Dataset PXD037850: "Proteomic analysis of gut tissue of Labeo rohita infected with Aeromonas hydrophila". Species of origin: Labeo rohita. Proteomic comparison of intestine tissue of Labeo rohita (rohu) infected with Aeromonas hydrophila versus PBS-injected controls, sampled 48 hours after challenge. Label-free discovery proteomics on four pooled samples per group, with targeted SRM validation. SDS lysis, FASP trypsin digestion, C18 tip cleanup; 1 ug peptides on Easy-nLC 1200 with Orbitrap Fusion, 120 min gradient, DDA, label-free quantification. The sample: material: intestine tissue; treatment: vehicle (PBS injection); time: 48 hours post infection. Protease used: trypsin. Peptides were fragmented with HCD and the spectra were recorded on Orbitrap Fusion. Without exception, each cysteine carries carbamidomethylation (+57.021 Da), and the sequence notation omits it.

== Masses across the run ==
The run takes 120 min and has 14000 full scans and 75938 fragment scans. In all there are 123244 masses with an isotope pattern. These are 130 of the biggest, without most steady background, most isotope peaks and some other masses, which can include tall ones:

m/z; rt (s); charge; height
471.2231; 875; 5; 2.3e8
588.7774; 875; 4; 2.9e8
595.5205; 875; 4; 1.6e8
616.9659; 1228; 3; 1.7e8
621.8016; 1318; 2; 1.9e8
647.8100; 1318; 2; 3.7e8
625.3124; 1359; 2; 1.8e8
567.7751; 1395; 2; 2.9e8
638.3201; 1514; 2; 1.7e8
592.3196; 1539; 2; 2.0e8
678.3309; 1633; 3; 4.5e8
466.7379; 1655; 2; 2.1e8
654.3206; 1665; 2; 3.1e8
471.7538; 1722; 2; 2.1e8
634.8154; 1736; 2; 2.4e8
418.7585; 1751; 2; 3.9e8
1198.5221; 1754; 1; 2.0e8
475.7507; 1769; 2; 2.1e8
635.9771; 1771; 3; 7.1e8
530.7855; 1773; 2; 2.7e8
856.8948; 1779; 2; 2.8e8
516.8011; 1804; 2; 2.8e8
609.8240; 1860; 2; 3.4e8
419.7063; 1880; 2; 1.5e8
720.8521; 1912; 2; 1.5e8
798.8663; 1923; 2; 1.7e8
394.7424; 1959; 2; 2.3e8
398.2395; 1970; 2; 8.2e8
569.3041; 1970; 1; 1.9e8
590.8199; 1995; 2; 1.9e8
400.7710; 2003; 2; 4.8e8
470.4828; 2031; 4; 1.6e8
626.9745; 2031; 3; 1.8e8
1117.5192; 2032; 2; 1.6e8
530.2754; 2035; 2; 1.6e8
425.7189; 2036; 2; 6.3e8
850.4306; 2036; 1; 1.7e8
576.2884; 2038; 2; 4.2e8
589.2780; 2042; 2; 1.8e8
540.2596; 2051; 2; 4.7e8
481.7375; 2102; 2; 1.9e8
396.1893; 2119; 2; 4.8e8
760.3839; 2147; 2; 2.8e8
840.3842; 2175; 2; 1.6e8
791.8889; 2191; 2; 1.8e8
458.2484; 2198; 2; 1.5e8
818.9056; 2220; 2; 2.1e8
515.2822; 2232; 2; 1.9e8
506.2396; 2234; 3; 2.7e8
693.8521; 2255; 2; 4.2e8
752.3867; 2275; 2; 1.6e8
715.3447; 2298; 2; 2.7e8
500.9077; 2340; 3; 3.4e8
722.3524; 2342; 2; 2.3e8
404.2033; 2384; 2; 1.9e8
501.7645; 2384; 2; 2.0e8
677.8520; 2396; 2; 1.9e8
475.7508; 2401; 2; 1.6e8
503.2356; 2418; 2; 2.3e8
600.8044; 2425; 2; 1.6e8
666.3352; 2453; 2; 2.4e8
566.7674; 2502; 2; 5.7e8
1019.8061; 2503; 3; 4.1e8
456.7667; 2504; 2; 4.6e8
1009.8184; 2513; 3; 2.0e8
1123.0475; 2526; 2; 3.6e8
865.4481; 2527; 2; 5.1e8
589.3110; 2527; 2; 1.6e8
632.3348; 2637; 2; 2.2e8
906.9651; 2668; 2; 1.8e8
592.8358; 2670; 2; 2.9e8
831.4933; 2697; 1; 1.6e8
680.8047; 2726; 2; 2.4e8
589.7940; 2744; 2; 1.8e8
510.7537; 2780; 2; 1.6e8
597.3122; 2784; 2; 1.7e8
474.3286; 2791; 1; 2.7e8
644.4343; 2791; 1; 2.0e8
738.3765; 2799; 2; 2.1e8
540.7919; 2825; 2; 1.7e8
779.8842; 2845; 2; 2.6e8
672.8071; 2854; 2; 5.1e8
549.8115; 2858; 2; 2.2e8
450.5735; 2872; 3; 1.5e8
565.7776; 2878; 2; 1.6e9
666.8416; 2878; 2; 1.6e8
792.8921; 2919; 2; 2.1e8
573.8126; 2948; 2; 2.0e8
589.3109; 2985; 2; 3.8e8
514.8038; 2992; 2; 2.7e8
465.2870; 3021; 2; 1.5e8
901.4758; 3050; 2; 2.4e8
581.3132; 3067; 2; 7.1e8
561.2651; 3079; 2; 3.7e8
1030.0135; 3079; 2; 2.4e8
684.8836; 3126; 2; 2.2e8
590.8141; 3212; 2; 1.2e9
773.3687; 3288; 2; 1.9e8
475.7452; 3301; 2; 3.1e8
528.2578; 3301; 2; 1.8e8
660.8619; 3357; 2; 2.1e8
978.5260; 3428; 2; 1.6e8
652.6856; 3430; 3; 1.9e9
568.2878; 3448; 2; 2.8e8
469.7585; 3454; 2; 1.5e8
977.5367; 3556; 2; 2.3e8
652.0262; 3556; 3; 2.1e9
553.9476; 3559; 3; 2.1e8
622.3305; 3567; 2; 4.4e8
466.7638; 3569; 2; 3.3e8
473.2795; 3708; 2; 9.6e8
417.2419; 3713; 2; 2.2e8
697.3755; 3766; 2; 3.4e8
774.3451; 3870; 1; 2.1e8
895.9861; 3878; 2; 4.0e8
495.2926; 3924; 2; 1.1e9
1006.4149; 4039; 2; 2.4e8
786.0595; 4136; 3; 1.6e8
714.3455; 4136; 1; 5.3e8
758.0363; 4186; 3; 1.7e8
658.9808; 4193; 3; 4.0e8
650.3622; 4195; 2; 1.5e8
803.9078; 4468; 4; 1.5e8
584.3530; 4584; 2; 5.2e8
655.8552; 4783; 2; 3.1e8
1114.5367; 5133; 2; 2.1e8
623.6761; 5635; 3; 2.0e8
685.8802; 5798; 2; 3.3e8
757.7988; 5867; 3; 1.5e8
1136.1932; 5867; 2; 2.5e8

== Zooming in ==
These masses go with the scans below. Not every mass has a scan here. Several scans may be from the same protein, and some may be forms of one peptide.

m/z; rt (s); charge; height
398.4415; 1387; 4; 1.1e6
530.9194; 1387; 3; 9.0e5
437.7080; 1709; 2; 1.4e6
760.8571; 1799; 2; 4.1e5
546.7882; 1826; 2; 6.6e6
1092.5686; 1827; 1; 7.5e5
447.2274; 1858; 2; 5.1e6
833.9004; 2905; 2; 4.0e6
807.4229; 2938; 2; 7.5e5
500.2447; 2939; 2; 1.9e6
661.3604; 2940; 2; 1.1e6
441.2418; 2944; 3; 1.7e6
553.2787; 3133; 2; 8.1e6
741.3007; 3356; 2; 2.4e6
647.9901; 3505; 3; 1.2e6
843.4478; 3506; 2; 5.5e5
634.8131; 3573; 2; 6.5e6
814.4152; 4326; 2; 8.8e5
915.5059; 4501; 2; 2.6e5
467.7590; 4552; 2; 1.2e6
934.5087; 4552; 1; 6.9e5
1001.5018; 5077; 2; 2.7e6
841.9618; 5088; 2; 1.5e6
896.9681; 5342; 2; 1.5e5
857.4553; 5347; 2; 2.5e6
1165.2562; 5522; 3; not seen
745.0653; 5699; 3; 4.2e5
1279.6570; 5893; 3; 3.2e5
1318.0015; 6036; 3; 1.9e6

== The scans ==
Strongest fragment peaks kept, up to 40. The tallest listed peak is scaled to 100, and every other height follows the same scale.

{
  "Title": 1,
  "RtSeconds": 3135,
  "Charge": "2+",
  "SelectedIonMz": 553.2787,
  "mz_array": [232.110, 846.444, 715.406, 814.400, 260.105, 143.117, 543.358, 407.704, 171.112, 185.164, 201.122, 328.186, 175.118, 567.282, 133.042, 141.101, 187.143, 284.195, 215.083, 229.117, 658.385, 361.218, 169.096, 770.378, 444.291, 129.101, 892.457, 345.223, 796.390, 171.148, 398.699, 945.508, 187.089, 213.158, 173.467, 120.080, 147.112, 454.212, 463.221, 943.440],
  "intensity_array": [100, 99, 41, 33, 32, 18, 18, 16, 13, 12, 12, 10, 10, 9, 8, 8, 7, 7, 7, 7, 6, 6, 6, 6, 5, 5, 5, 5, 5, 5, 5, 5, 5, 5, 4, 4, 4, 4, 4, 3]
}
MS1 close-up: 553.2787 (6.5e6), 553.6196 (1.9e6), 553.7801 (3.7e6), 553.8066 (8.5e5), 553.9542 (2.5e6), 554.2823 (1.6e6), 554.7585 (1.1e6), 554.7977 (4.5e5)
Sequences that fit:
#1 CVMGDVVAVR: confident, 99%
Marked peaks:
- 133.042: a1
- 143.117: int(VA-CO)
- 171.112: int(VA)
- 175.118: y1
- 232.110: a2
- 260.105: b2
- 345.223: y3
- 444.291: y4
- 543.358: y5
- 658.385: y6
- 715.406: y7
- 846.444: y8
- 945.508: y9

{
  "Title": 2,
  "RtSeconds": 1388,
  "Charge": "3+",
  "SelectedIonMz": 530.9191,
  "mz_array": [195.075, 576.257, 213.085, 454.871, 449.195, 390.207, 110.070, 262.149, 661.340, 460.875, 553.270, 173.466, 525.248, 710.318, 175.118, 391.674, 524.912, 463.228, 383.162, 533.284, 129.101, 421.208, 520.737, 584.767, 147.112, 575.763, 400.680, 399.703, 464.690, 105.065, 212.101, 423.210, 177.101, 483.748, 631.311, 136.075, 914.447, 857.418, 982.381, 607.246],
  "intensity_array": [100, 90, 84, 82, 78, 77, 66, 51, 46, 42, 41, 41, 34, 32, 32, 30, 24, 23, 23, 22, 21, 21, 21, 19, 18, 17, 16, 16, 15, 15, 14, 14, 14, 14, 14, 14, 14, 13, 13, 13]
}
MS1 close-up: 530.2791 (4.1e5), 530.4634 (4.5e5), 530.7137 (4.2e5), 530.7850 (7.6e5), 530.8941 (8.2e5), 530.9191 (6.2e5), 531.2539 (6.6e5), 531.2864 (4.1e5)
Sequences that fit:
#1 EEAHGTPAHQMNLR: fairly confident, 90%
Marked peaks:
- 110.070: immonium H
- 175.118: y1
- 399.703: y6(2+)
- 421.208: y11(3+)
- 483.748: y8(2+)
- 524.912: p-H2O(3+)
- 525.248: p-H2O(3+) M+1
- 533.284: y4
- 607.246: b6-H2O
- 631.311: y11(2+)
- 661.340: y5

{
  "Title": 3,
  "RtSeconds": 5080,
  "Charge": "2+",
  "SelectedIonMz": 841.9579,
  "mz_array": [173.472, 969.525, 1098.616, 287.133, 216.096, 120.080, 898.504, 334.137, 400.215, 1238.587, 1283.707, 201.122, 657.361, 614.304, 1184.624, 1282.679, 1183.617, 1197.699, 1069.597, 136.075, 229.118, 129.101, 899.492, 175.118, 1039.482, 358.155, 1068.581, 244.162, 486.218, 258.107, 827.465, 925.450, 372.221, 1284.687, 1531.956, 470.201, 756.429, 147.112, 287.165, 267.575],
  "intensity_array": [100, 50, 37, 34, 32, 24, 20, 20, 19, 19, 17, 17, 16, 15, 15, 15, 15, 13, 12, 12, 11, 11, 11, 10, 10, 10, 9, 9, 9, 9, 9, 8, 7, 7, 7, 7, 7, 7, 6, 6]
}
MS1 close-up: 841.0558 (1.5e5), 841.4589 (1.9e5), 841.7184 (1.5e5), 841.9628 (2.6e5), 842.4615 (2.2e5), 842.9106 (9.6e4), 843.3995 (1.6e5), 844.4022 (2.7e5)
Sequences that fit:
#1 DIEQVSLAAVGQSLPR: confident, 99%
Marked peaks:
- 175.118: y1
- 201.122: a2
- 229.118: b2
- 358.155: b3
- 486.218: b4
- 657.361: y6
- 756.429: y7
- 827.465: y8
- 898.504: y9
- 1098.616: y11
- 1197.699: y12

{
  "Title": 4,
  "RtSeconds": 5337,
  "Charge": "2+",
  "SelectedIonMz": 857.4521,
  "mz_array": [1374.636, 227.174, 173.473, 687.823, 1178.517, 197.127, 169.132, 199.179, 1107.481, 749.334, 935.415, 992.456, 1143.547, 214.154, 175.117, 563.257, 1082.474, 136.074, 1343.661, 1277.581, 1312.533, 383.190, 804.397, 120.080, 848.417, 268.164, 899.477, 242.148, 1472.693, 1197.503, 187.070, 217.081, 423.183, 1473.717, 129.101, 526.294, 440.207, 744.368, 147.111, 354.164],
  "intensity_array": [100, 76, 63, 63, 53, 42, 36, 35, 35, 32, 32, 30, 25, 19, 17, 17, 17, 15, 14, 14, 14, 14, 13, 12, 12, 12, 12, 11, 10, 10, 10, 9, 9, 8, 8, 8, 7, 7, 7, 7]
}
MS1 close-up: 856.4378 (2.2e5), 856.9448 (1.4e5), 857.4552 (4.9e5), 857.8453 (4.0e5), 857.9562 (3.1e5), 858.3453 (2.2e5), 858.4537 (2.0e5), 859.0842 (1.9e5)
Sequences that fit:
#1 LLIPVADGMNEICLR: confident, 99%
Marked peaks:
- 169.132: int(PV-CO)
- 175.117: y1
- 197.127: int(PV)
- 199.179: a2
- 227.174: b2
- 268.164: int(PVA)
- 383.190: int(PVAD)
- 440.207: int(PVADG)
- 687.823: y12(2+)
- 744.368: y13(2+)
- 804.397: y6
- 992.456: y8
- 1107.481: y9
- 1178.517: y10
- 1277.581: y11
- 1374.636: y12
Likely also present: GESEDDFWWCIDR, 2+, precursor 857.84. Ions: b2 187.070, y4 563.257, y5 749.334, y6 935.415, y7 1082.474, y8 1197.503, y9 1312.533

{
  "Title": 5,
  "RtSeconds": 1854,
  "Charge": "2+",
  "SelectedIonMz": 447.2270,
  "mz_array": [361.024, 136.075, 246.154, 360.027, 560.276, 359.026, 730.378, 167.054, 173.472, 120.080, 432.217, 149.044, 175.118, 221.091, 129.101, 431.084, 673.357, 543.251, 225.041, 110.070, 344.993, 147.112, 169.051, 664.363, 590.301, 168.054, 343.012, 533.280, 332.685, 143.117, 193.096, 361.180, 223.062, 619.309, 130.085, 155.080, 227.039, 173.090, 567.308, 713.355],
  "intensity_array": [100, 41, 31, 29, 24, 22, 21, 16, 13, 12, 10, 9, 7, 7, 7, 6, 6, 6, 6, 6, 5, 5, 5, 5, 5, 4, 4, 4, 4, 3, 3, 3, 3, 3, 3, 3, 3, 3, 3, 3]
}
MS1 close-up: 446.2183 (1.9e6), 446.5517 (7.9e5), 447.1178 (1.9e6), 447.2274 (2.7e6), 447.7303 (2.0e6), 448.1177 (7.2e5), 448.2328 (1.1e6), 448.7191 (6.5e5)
Sequences that fit:
#1 YGIQADAR: confident, 99%
Marked peaks:
- 136.075: immonium Y
- 175.118: y1
- 193.096: a2
- 221.091: b2
- 246.154: y2
- 361.180: y3
- 432.217: y4
- 543.251: y5-NH3
- 560.276: y5
- 673.357: y6
- 713.355: y7-NH3
- 730.378: y7

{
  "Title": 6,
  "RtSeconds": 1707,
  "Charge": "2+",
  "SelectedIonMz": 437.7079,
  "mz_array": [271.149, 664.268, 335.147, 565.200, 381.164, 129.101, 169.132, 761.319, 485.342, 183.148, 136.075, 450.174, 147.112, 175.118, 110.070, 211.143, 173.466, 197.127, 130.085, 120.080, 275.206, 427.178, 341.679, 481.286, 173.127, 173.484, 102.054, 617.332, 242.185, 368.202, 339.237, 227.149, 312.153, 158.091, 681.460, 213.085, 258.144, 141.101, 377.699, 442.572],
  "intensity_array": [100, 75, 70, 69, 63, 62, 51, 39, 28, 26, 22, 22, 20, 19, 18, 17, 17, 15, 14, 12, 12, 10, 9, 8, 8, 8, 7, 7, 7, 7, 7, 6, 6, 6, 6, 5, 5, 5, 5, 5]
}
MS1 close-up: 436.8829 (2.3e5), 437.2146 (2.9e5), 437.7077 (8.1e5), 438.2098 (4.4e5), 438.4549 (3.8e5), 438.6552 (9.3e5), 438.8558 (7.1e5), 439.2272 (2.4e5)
Sequences that fit:
#1 LPVDDCR: confident, 99%
Marked peaks:
- 158.091: y1-NH3
- 169.132: int(PV-CO)
- 175.118: y1
- 183.148: a2
- 197.127: int(PV)
- 211.143: b2
- 312.153: int(PVD)
- 335.147: y2
- 381.164: y6(2+)
- 427.178: int(PVDD)
- 450.174: y3
- 565.200: y4
- 664.268: y5
- 761.319: y6

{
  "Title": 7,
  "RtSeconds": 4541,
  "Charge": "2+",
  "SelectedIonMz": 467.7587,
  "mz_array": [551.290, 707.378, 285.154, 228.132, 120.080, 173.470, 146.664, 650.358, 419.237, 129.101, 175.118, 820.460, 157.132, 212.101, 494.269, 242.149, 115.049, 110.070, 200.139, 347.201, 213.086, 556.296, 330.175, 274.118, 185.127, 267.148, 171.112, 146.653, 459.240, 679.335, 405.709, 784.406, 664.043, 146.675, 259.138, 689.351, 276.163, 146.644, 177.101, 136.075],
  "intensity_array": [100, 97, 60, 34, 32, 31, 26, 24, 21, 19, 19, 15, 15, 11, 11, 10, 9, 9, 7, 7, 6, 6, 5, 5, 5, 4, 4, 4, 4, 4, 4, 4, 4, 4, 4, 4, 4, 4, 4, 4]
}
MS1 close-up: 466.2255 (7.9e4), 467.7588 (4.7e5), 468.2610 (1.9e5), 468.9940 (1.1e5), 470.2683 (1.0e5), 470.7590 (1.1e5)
Sequences that fit:
#1 (+43.01)-ALGVGFATR: fairly confident, 85%
#2 another sequence or form: doubtful, 15%
Marked peaks:
- 115.049: b1
- 120.080: immonium F
- 171.112: int(LG)
- 175.118: y1
- 200.139: a2
- 228.132: b2
- 259.138: y2-NH3
- 276.163: y2
- 285.154: b3
- 330.175: y3-NH3
- 347.201: y3
- 459.240: p-NH3(2+)
- 494.269: y4
- 551.290: y5
- 650.358: y6
- 707.378: y7
- 820.460: y8

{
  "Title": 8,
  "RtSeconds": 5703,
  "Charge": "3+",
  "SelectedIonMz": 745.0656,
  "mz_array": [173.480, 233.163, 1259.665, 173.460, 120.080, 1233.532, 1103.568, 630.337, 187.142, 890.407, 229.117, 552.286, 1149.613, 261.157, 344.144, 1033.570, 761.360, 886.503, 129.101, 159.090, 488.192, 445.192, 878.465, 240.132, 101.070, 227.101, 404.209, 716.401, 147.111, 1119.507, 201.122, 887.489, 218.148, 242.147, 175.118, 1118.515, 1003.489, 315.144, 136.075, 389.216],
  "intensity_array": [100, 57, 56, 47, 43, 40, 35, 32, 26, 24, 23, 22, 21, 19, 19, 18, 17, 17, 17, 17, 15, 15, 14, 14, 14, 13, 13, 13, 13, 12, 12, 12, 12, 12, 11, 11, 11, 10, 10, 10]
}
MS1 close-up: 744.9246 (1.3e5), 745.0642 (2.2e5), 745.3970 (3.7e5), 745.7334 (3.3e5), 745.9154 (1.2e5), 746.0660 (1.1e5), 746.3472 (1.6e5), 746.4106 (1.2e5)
Sequences that fit:
#1 FIQAWQSLPEFGITHFLAK: fairly confident, 90%
Marked peaks:
- 101.070: immonium Q
- 120.080: immonium F
- 129.101: y1-H2O
- 147.111: y1
- 159.090: immonium W
- 201.122: y2-NH3
- 218.148: y2
- 233.163: a2
- 261.157: b2
- 389.216: b3
- 630.337: y11(2+)
- 716.401: y6
- 886.503: y8
- 1033.570: y9
- 1259.665: y11

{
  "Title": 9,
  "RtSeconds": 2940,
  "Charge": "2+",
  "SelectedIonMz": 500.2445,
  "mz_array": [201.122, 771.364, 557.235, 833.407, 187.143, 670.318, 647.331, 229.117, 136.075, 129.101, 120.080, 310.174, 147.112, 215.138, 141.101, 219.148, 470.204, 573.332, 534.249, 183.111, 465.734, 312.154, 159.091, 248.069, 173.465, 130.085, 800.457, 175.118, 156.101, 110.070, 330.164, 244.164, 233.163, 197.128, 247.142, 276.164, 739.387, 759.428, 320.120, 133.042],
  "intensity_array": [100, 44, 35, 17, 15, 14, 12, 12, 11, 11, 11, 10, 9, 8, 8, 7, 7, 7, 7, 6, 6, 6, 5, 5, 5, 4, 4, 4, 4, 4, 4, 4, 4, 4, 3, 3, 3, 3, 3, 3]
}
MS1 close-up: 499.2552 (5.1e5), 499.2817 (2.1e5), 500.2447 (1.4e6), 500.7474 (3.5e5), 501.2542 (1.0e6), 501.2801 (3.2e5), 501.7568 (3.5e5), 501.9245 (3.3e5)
Sequences that fit:
#1 DITISCYK: confident, 99%
Marked peaks:
- 129.101: y1-H2O
- 130.085: y1-NH3
- 133.042: immonium C(cam)
- 136.075: immonium Y
- 147.112: y1
- 187.143: int(IT-CO)
- 197.128: int(IT-H2O)
- 201.122: a2
- 215.138: int(IT)
- 229.117: b2
- 248.069: int(SC)
- 310.174: y2
- 312.154: b3-H2O
- 330.164: b3
- 470.204: y3
- 557.235: y4
- 670.318: y5
- 771.364: y6

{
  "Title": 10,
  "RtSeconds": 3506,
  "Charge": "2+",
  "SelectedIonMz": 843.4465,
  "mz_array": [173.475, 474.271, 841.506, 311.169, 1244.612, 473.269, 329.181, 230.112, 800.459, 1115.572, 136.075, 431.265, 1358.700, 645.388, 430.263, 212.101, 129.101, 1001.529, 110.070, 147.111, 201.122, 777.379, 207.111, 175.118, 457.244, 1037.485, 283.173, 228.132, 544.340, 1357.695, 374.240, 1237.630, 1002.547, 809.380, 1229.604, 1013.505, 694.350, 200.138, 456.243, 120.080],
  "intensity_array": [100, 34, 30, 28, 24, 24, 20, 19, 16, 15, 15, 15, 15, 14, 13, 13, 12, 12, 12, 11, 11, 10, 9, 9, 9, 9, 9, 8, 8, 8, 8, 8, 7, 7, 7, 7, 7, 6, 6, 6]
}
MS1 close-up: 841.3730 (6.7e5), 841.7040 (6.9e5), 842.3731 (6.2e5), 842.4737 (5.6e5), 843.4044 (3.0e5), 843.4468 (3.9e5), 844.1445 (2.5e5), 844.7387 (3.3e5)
Sequences that fit:
#1 GATVIENCPVTGIQVK: confident, 99%
Marked peaks:
- 129.101: y1-H2O
- 147.111: y1
- 212.101: b3-H2O
- 230.112: b3
- 311.169: b4-H2O
- 329.181: b4
- 374.240: y3
- 456.243: int(VIEN)
- 544.340: y5
- 645.388: y6
- 841.506: y8
- 1001.529: y9
- 1115.572: y10
- 1244.612: y11
- 1357.695: y12

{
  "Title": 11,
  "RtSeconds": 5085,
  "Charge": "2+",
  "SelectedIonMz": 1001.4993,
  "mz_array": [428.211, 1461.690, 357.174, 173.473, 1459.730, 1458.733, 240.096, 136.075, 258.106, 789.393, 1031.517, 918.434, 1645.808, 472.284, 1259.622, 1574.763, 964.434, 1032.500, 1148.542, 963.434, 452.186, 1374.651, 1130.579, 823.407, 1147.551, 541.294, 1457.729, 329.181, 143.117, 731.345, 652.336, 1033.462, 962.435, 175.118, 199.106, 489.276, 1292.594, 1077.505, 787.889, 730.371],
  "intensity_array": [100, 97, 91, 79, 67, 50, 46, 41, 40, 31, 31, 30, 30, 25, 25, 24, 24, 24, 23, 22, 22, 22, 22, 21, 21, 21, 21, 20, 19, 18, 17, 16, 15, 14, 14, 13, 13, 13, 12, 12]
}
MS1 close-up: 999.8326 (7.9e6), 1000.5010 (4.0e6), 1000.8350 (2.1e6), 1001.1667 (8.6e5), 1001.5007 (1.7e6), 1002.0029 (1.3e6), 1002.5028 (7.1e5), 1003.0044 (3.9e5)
Sequences that fit:
#1 (+42.01)-ASGVAISDEVIEHYNSIR: confident, 99%
Marked peaks:
- 136.075: immonium Y
- 175.118: y1
- 240.096: b3-H2O
- 258.106: b3
- 329.181: a4
- 357.174: b4
- 428.211: b5
- 489.276: y4
- 541.294: b6
- 652.336: y5
- 731.345: y12(2+)
- 787.889: y13(2+)
- 789.393: y6
- 823.407: y14(2+)
- 918.434: y7
- 1031.517: y8
- 1130.579: y9
- 1259.622: y10
- 1374.651: y11
- 1461.690: y12
- 1574.763: y13
- 1645.808: y14

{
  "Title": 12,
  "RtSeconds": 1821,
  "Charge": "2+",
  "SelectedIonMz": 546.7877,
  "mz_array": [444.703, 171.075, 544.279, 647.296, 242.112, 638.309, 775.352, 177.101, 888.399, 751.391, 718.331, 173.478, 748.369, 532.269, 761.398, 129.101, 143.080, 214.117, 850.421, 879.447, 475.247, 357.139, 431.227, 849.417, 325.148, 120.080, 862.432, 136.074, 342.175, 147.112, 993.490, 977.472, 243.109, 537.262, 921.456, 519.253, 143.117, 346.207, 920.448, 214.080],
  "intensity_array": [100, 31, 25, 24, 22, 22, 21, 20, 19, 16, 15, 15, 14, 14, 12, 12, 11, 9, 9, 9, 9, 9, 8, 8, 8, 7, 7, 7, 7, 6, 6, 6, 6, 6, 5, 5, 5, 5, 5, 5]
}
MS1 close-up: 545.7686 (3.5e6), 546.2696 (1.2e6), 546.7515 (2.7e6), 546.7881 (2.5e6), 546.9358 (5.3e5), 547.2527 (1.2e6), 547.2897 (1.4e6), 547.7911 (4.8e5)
Sequences that fit:
#1 VNQLYEQAK: confident, 99%
Marked peaks:
- 129.101: y1-H2O
- 136.074: immonium Y
- 147.112: y1
- 214.117: b2
- 325.148: b3-NH3
- 342.175: b3
- 346.207: y3
- 431.227: y7-H2O(2+)
- 475.247: y4
- 519.253: int(NQLY)
- 638.309: y5
- 751.391: y6
- 862.432: y7-NH3
- 879.447: y7
- 993.490: y8

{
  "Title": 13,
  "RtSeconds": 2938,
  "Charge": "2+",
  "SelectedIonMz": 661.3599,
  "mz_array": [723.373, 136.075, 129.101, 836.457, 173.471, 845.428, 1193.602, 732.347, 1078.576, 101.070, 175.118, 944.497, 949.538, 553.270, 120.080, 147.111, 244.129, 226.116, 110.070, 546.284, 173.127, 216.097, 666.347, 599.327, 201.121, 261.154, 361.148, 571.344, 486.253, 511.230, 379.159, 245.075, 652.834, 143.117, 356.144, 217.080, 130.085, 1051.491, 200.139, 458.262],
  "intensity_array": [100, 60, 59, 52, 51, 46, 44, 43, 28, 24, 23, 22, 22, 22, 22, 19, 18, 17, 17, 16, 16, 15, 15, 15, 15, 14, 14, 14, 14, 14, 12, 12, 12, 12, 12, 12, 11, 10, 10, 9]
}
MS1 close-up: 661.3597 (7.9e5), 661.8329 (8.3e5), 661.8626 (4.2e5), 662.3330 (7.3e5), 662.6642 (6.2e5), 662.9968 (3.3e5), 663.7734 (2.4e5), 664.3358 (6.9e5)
Sequences that fit:
#1 KDELIGITYNR: confident, 99%
Marked peaks:
- 136.075: immonium Y
- 175.118: y1
- 217.080: int(DE-CO)
- 226.116: b2-H2O
- 244.129: b2
- 245.075: int(DE)
- 356.144: b3-NH3
- 361.148: int(TYN-H2O)
- 379.159: int(TYN)
- 486.253: b4
- 553.270: y4
- 571.344: a5
- 599.327: b5
- 652.834: p-NH3(2+)
- 666.347: y5
- 723.373: y6
- 836.457: y7
- 949.538: y8
- 1078.576: y9
- 1193.602: y10

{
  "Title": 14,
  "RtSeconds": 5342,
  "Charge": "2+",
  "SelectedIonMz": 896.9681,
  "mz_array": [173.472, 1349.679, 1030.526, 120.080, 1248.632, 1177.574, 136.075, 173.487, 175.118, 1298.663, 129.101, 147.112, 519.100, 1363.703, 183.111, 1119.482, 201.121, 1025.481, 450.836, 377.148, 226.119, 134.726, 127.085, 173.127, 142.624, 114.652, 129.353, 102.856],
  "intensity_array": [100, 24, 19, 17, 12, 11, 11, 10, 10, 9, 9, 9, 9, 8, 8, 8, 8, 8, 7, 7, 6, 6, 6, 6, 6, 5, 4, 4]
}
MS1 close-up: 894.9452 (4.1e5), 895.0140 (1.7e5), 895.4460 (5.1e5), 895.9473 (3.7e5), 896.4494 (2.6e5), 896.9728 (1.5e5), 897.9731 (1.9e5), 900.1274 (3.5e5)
Sequences that fit: no reliable match

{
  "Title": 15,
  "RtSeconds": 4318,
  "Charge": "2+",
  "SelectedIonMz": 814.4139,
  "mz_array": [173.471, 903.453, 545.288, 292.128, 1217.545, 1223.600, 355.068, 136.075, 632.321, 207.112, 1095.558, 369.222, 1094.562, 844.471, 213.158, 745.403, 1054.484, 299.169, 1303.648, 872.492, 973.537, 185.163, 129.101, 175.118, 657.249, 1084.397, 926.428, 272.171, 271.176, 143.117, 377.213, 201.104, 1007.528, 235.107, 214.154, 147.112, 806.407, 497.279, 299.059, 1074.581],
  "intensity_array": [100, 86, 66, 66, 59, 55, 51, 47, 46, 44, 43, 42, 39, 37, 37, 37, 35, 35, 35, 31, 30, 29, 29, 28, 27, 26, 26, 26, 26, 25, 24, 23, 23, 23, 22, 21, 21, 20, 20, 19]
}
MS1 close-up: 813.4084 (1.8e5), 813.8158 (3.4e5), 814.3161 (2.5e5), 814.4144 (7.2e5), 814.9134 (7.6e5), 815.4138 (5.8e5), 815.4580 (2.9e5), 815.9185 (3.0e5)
Sequences that fit:
#1 AYGIESYVLSPAETK: confident, 99%
Marked peaks:
- 129.101: y1-H2O
- 136.075: immonium Y
- 147.112: y1
- 207.112: a2
- 235.107: b2
- 292.128: b3
- 545.288: y5
- 632.321: y6
- 745.403: y7
- 844.471: y8
- 1007.528: y9
- 1094.562: y10
- 1095.558: y10 M+1
- 1223.600: y11
Likely also present: LVINDTTYLVQPPR, 2+, precursor 814.95. Ions: y1 175.118, b2 213.158, y2 272.171, y3 369.222, y4 497.279, y7 872.492, y8 973.537, y9 1074.581, y11 1303.648

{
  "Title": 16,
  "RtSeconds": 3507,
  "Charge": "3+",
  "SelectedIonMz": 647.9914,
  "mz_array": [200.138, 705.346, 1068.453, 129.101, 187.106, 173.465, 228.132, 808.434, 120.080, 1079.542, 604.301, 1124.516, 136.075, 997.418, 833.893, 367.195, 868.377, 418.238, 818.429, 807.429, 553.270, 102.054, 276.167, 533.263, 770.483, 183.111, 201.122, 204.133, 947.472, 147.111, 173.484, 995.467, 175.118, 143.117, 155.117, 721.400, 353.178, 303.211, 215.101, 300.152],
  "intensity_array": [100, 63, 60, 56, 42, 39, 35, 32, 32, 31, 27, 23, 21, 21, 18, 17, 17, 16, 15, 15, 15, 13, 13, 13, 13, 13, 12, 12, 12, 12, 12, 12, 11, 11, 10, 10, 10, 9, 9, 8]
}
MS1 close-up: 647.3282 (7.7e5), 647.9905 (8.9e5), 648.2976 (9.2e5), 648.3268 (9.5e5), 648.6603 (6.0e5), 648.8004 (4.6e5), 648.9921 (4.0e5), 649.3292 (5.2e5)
Sequences that fit:
#1 FKLNESFEEITADDRK: confident, 99%
Marked peaks:
- 102.054: immonium E
- 120.080: immonium F
- 129.101: y1-H2O
- 147.111: y1
- 276.167: b2
- 303.211: y2
- 353.178: y6(2+)
- 418.238: y3
- 533.263: y4
- 604.301: y5
- 705.346: y6
- 818.429: y7
- 833.893: y14(2+)
- 947.472: y8
- 995.467: b8
- 1124.516: b9

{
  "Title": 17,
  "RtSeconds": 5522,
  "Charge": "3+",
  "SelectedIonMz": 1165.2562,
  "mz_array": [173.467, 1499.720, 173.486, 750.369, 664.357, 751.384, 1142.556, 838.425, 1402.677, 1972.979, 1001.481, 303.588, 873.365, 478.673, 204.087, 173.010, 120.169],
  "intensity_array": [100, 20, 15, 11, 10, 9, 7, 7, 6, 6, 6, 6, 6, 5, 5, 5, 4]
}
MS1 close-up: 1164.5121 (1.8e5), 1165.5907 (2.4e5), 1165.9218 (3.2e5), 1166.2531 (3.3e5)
Sequences that fit:
#1 KLEEAEEEALELEGPLLTPGSGSIYSSPGLYSK: tentative, 60%
#2 another sequence or form: tentative, 40%
Marked peaks:
- 664.357: y6
- 750.369: y15(2+)
- 751.384: y7
- 838.425: y8
- 1001.481: y9
- 1142.556: b10
- 1402.677: y14
- 1499.720: y15

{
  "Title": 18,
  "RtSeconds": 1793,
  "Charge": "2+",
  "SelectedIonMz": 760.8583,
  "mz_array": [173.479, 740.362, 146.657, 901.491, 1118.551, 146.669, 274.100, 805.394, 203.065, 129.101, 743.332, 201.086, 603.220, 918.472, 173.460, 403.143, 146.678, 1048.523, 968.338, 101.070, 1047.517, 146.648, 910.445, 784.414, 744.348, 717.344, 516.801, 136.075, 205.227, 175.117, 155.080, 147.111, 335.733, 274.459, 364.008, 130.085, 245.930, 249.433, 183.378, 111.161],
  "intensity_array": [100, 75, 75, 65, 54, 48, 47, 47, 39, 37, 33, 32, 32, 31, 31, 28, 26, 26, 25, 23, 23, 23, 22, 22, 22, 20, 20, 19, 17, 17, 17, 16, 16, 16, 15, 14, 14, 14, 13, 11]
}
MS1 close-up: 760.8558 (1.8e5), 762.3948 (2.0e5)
Sequences that fit:
#1 SDAEAEIDVDNSKK: confident, 99%
Marked peaks:
- 129.101: y1-H2O
- 130.085: y1-NH3
- 147.111: y1
- 203.065: b2
- 274.100: b3
- 403.143: b4
- 603.220: b6
- 717.344: y13(2+)
- 805.394: y7
- 918.472: y8
- 1047.517: y9
- 1048.523: y9 M+1
- 1118.551: y10

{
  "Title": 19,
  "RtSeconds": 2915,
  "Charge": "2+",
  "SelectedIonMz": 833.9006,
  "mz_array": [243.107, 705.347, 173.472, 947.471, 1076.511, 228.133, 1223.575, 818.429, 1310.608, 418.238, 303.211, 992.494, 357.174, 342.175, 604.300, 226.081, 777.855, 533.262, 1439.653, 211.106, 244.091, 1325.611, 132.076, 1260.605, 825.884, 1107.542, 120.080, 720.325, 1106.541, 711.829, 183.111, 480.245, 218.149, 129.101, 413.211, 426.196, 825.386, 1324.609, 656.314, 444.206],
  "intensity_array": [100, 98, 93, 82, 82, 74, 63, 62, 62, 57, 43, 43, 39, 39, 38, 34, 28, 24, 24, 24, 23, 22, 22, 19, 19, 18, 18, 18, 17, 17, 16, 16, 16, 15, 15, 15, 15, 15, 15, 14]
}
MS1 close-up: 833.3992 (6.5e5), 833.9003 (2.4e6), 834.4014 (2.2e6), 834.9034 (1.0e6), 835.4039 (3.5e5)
Relative to scan 16, the neutral mass is about 275.17 Da lighter. The peaks in common include scan 16's y2, y3, y4, y5, y6, y7 and y8.
Sequences that fit:
#1 LNESFEEITADDRK: confident, 99%
Marked peaks:
- 120.080: immonium F
- 129.101: y1-H2O
- 211.106: b2-NH3
- 226.081: int(NE-H2O)
- 228.133: b2
- 244.091: int(NE)
- 303.211: y2
- 357.174: b3
- 418.238: y3
- 426.196: b4-H2O
- 444.206: b4
- 533.262: y4
- 604.300: y5
- 705.347: y6
- 818.429: y7
- 825.386: p-NH3(2+)
- 825.884: p-NH3(2+) M+1
- 947.471: y8
- 1076.511: y9
- 1223.575: y10
- 1310.608: y11
- 1439.653: y12

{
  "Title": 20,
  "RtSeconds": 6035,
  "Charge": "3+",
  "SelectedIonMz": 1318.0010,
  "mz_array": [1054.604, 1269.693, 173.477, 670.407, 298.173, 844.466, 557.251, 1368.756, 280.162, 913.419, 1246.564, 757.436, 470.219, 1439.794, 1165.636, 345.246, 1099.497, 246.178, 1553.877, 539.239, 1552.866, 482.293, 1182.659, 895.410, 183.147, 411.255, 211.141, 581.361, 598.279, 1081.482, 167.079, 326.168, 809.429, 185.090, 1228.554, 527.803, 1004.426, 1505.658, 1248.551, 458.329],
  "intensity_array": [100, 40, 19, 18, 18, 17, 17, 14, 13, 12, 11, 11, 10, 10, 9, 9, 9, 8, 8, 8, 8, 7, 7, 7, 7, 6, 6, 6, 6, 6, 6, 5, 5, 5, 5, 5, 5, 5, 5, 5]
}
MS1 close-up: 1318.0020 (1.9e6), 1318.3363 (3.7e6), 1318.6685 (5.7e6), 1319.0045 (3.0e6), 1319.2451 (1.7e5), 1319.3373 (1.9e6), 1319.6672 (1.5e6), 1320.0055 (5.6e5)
Sequences that fit:
#1 DGSPLSPTSAWFGDSPLSEGNPSILAVSQPISSPDIVVK: fairly confident, 90%
Marked peaks:
- 167.079: int(SP-H2O)
- 183.147: int(PL-CO)
- 185.090: int(SP)
- 211.141: int(PL)
- 246.178: y2
- 280.162: int(SPL-H2O)
- 298.173: int(SPL)
- 326.168: int(PDI)
- 345.246: y3
- 411.255: int(PSIL)
- 458.329: y4
- 470.219: b5
- 482.293: int(PSILA)
- 527.803: y10(2+)
- 539.239: b6-H2O
- 557.251: b6
- 581.361: int(PSILAV)
- 598.279: int(PLSEGN)
- 670.407: y6
- 757.436: y7
- 844.466: y8
- 895.410: b10-H2O
- 913.419: b10
- 1054.604: y10
- 1081.482: b11-H2O
- 1099.497: b11
- 1165.636: y11-NH3
- 1182.659: y11
- 1228.554: b12-H2O
- 1246.564: b12
- 1269.693: y12
- 1368.756: y13
- 1439.794: y14
- 1552.866: y15
- 1553.877: y15 M+1

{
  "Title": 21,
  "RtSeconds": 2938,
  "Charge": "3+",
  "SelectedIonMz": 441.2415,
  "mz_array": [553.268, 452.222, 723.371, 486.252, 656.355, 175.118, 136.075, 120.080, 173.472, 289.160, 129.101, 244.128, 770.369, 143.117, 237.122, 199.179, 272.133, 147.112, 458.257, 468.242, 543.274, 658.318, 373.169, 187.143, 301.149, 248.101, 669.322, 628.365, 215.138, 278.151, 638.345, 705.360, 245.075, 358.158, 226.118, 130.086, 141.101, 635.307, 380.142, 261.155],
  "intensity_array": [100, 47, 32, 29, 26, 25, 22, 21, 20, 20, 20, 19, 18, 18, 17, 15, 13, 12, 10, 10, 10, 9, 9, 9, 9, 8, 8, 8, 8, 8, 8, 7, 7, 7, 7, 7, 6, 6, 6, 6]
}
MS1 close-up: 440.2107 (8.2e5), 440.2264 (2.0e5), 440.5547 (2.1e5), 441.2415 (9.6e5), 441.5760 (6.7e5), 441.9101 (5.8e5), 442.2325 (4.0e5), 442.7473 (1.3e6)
Same neutral mass as scan 13, in a different charge state and at about the same time. Shared peaks include scan 13's b2, b4, y1, y4 and y6.
Sequences that fit:
#1 KDELIGITYNR: confident, 99%
Marked peaks:
- 136.075: immonium Y
- 175.118: y1
- 187.143: int(IT-CO)
- 215.138: int(IT)
- 226.118: b2-H2O
- 244.128: b2
- 245.075: int(DE)
- 272.133: y2-NH3
- 289.160: y2
- 358.158: int(DEL)
- 373.169: b3
- 452.222: y3
- 458.257: a4
- 468.242: b4-H2O
- 486.252: b4
- 553.268: y4
- 628.365: a6
- 638.345: b6-H2O
- 656.355: b6
- 705.360: y6-H2O
- 723.371: y6

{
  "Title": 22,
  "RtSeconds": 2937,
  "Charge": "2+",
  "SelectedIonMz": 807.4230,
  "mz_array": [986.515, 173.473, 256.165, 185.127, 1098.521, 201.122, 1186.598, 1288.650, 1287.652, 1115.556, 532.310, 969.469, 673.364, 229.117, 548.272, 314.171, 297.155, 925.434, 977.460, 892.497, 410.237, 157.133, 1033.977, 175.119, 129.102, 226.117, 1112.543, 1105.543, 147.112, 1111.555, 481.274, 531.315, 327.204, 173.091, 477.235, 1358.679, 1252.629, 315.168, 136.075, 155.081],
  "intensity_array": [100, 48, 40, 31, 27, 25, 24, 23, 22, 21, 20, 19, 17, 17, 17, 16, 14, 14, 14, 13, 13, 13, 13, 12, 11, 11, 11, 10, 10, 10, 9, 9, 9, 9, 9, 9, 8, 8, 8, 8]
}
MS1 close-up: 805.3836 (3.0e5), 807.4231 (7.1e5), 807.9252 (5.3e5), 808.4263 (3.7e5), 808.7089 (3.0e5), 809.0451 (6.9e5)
Sequences that fit:
#1 LAAATAEPEEVGSQIK: confident, 99%
Marked peaks:
- 129.102: y1-H2O
- 147.112: y1
- 155.081: int(AT-H2O)
- 157.133: a2
- 173.091: int(AT)
- 185.127: b2
- 201.122: int(EV-CO)
- 229.117: int(EV)
- 256.165: b3
- 315.168: int(AAAT)
- 327.204: b4
- 410.237: b5-H2O
- 481.274: b6-H2O
- 532.310: y5
- 986.515: y9
- 1098.521: y10-NH3
- 1115.556: y10
- 1186.598: y11
- 1287.652: y12
- 1288.650: y12 M+1
- 1358.679: y13

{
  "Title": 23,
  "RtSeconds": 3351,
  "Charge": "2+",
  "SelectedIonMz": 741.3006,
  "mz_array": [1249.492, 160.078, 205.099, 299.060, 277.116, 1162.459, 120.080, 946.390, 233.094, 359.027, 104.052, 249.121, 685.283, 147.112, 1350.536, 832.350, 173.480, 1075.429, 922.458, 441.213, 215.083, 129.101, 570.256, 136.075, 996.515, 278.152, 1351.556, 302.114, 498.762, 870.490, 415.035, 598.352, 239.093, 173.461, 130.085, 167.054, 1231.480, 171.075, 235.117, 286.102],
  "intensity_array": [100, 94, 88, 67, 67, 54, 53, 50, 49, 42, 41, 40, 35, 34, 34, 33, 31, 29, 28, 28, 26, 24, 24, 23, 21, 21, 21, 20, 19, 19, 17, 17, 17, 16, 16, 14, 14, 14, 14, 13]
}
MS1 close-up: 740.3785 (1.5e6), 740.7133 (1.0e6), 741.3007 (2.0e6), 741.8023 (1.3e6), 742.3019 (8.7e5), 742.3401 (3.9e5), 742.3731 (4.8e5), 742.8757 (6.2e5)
Sequences that fit:
#1 MTSSENFDEYMK: confident, 99%
Marked peaks:
- 104.052: immonium M
- 120.080: immonium F
- 129.101: y1-H2O
- 130.085: y1-NH3
- 136.075: immonium Y
- 147.112: y1
- 205.099: a2
- 215.083: b2-H2O
- 233.094: b2
- 278.152: y2
- 302.114: b3-H2O
- 441.213: y3
- 570.256: y4
- 685.283: y5
- 832.350: y6
- 946.390: y7
- 1075.429: y8
- 1162.459: y9
- 1231.480: y10-H2O
- 1249.492: y10
- 1350.536: y11

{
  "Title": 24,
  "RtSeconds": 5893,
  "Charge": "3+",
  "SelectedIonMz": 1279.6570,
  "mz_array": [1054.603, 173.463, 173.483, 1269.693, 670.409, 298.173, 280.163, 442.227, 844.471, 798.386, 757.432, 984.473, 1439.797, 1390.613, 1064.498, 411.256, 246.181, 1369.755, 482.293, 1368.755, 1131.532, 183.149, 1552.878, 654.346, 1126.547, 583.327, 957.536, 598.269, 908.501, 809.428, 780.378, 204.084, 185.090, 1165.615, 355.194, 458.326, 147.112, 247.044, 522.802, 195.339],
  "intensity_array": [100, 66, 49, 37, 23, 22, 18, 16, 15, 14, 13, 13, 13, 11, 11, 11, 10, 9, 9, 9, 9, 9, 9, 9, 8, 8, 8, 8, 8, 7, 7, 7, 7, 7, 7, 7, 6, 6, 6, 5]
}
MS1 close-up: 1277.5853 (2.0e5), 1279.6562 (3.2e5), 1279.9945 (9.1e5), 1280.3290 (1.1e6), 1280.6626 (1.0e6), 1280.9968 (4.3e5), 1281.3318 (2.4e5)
Compared with scan 20, the neutral mass is about 115.03 Da lighter. The peaks in common include that scan's y6, y7, y8, y10, y12, y13, y14 and y15. Shifted by that mass: scan 20's b5 to 355.194 (b4 here), b6 to 442.227 (b5 here), b10 to 798.386 (b9 here), b11 to 984.473 (b10 here), b12 to 1131.532 (b11 here).
Sequences that fit:
#1 GSPLSPTSAWFGDSPLSEGNPSILAVSQPISSPDIVVK: fairly confident, 90%
Marked peaks:
- 147.112: y1
- 185.090: int(SP)
- 246.181: y2
- 280.163: int(SPL-H2O)
- 298.173: int(SPL)
- 355.194: b4
- 411.256: int(PSIL)
- 442.227: b5
- 458.326: y4
- 482.293: int(PSILA)
- 583.327: y11-NH3(2+)
- 670.409: y6
- 757.432: y7
- 780.378: b9-H2O
- 798.386: b9
- 844.471: y8
- 984.473: b10
- 1054.603: y10
- 1131.532: b11
- 1269.693: y12
- 1368.755: y13
- 1369.755: y13 M+1
- 1390.613: b14
- 1439.797: y14
- 1552.878: y15

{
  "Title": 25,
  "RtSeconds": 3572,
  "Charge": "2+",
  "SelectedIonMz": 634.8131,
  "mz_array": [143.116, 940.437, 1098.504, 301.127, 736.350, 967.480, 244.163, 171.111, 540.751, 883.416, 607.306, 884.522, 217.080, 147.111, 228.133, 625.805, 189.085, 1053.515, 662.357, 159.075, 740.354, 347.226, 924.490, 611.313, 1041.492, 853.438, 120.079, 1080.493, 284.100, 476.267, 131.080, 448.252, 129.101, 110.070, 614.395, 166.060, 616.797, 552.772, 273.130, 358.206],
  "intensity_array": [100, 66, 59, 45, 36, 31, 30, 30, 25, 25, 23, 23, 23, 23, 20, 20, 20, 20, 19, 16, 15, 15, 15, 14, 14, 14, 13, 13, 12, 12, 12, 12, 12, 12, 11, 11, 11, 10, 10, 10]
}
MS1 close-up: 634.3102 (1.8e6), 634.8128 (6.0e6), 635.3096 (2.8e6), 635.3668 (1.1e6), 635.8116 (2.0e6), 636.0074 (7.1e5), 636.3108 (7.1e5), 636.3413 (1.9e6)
Sequences that fit:
#1 YHSFFDLNPK via the M+1 peak: confident, 99%
Marked peaks:
- 110.070: immonium H
- 120.079: immonium F
- 129.101: y1-H2O
- 147.111: y1
- 244.163: y2
- 273.130: a2
- 301.127: b2
- 358.206: y3
- 552.772: y9(2+)
- 967.480: y8

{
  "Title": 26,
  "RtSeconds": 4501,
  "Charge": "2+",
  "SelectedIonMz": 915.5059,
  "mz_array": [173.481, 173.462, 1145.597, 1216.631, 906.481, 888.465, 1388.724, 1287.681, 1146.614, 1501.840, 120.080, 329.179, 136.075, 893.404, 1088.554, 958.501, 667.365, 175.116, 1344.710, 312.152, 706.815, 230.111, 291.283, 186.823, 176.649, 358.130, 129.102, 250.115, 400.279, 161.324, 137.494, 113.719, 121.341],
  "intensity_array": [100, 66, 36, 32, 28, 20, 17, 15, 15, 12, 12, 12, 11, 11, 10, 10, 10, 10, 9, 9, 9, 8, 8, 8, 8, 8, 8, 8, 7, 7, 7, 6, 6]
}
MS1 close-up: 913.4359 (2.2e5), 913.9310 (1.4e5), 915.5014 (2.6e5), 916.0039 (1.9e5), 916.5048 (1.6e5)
Sequences that fit:
#1 QTVLTAAGSIGQASGDLLK: fairly confident, 90%
Marked peaks:
- 129.102: y1-H2O
- 230.111: b2
- 312.152: b3-NH3
- 329.179: b3
- 667.365: b7-H2O
- 888.465: y9
- 906.481: p-H2O(2+)
- 1145.597: y12
- 1216.631: y13
- 1287.681: y14
- 1388.724: y15
- 1501.840: y16

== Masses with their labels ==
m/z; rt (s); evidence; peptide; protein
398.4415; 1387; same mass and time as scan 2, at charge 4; EEAHGTPAHQMNLR; Fermitin family-like protein (A0A498N232)
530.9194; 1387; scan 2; EEAHGTPAHQMNLR; Fermitin family-like protein (A0A498N232)
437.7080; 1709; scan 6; LPVDDCR; Cofilin-2-like protein (A0A498LQ99)
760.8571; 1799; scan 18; SDAEAEIDVDNSKK; Talin-2 isoform X1 (A0A498NAK5)
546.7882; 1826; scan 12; VNQLYEQAK; Fermitin family-like protein (A0A498N232)
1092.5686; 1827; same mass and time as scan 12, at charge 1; VNQLYEQAK; Fermitin family-like protein (A0A498N232)
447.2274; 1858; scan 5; YGIQADAR; Fermitin family-like protein (A0A498N232)
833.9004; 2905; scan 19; LNESFEEITADDRK; Myelin P2 protein (A0ABQ8LRZ6)
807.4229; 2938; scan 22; LAAATAEPEEVGSQIK; Talin-2 isoform X1 (A0A498NAK5)
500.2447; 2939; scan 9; DITISCYK; Fermitin family-like protein (A0A498N232)
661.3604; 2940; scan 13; KDELIGITYNR; Fermitin family-like protein (A0A498N232)
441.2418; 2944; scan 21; KDELIGITYNR; Fermitin family-like protein (A0A498N232)
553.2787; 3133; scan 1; CVMGDVVAVR; Myelin P2 protein (A0ABQ8LRZ6)
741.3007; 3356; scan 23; MTSSENFDEYMK; Myelin P2 protein (A0ABQ8LRZ6)
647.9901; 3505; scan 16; FKLNESFEEITADDRK; Myelin P2 protein (A0ABQ8LRZ6)
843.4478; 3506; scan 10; GATVIENCPVTGIQVK; Sarcosine dehydrogenase, mitochondrial (A0A498MXH8)
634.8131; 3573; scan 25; YHSFFDLNPK via the M+1 peak; Fermitin family-like protein (A0A498N232)
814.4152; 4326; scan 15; AYGIESYVLSPAETK; Sarcosine dehydrogenase, mitochondrial (A0A498MXH8)
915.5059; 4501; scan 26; QTVLTAAGSIGQASGDLLK; Talin-2 isoform X1 (A0A498NAK5)
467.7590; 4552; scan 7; (+43.01)-ALGVGFATR; Myelin P2 protein (A0ABQ8LRZ6)
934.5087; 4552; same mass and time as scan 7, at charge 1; (+43.01)-ALGVGFATR; Myelin P2 protein (A0ABQ8LRZ6)
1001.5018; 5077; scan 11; (+42.01)-ASGVAISDEVIEHYNSIR; Cofilin-2-like protein (A0A498LQ99)
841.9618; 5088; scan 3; DIEQVSLAAVGQSLPR; Talin-2 isoform X1 (A0A498NAK5)
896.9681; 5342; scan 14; unknown; -
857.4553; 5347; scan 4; LLIPVADGMNEICLR; Fermitin family-like protein (A0A498N232)
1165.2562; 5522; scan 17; KLEEAEEEALELEGPLLTPGSGSIYSSPGLYSK (uncertain); Fermitin family-like protein (A0A498N232), if the peptide is right
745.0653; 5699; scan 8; FIQAWQSLPEFGITHFLAK; Fermitin family-like protein (A0A498N232)
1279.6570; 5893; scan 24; GSPLSPTSAWFGDSPLSEGNPSILAVSQPISSPDIVVK; Fermitin family-like protein (A0A498N232)
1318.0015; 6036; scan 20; DGSPLSPTSAWFGDSPLSEGNPSILAVSQPISSPDIVVK; Fermitin family-like protein (A0A498N232)

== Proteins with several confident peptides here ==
- Scans 1, 7, 16, 19 and 23: 5 peptides of Myelin P2 protein (H4Q32_006041, A0ABQ8LRZ6). These scans cover residues 11-31, 66-81 and 119-128 of its 134 residues.
- Scans 2, 4, 5, 8, 9, 12, 13, 20, 21, 24 and 25: 10 peptides of Fermitin family-like protein (ROHU_036487, A0A498N232). These scans cover residues 82-89, 195-233, 274-283, 289-297, 399-406, 409-422, 441-455, 555-573 and 579-589 of its 677 residues. Scan 17 may belong here too.
- Scans 3, 18, 22 and 26: 4 peptides of Talin-2 isoform X1 (ROHU_036489, A0A498NAK5). These scans cover residues 638-656, 845-858, 1676-1691 and 1903-1918 of its 2381 residues.
- Scans 6 and 11: 2 peptides of Cofilin-2-like protein (ROHU_030649, A0A498LQ99). These scans cover residues 2-19 and 71-77 of its 160 residues.
- Scans 10 and 15: 2 peptides of Sarcosine dehydrogenase, mitochondrial (ROHU_024288, A0A498MXH8). These scans cover residues 171-185 and 225-240 of its 916 residues.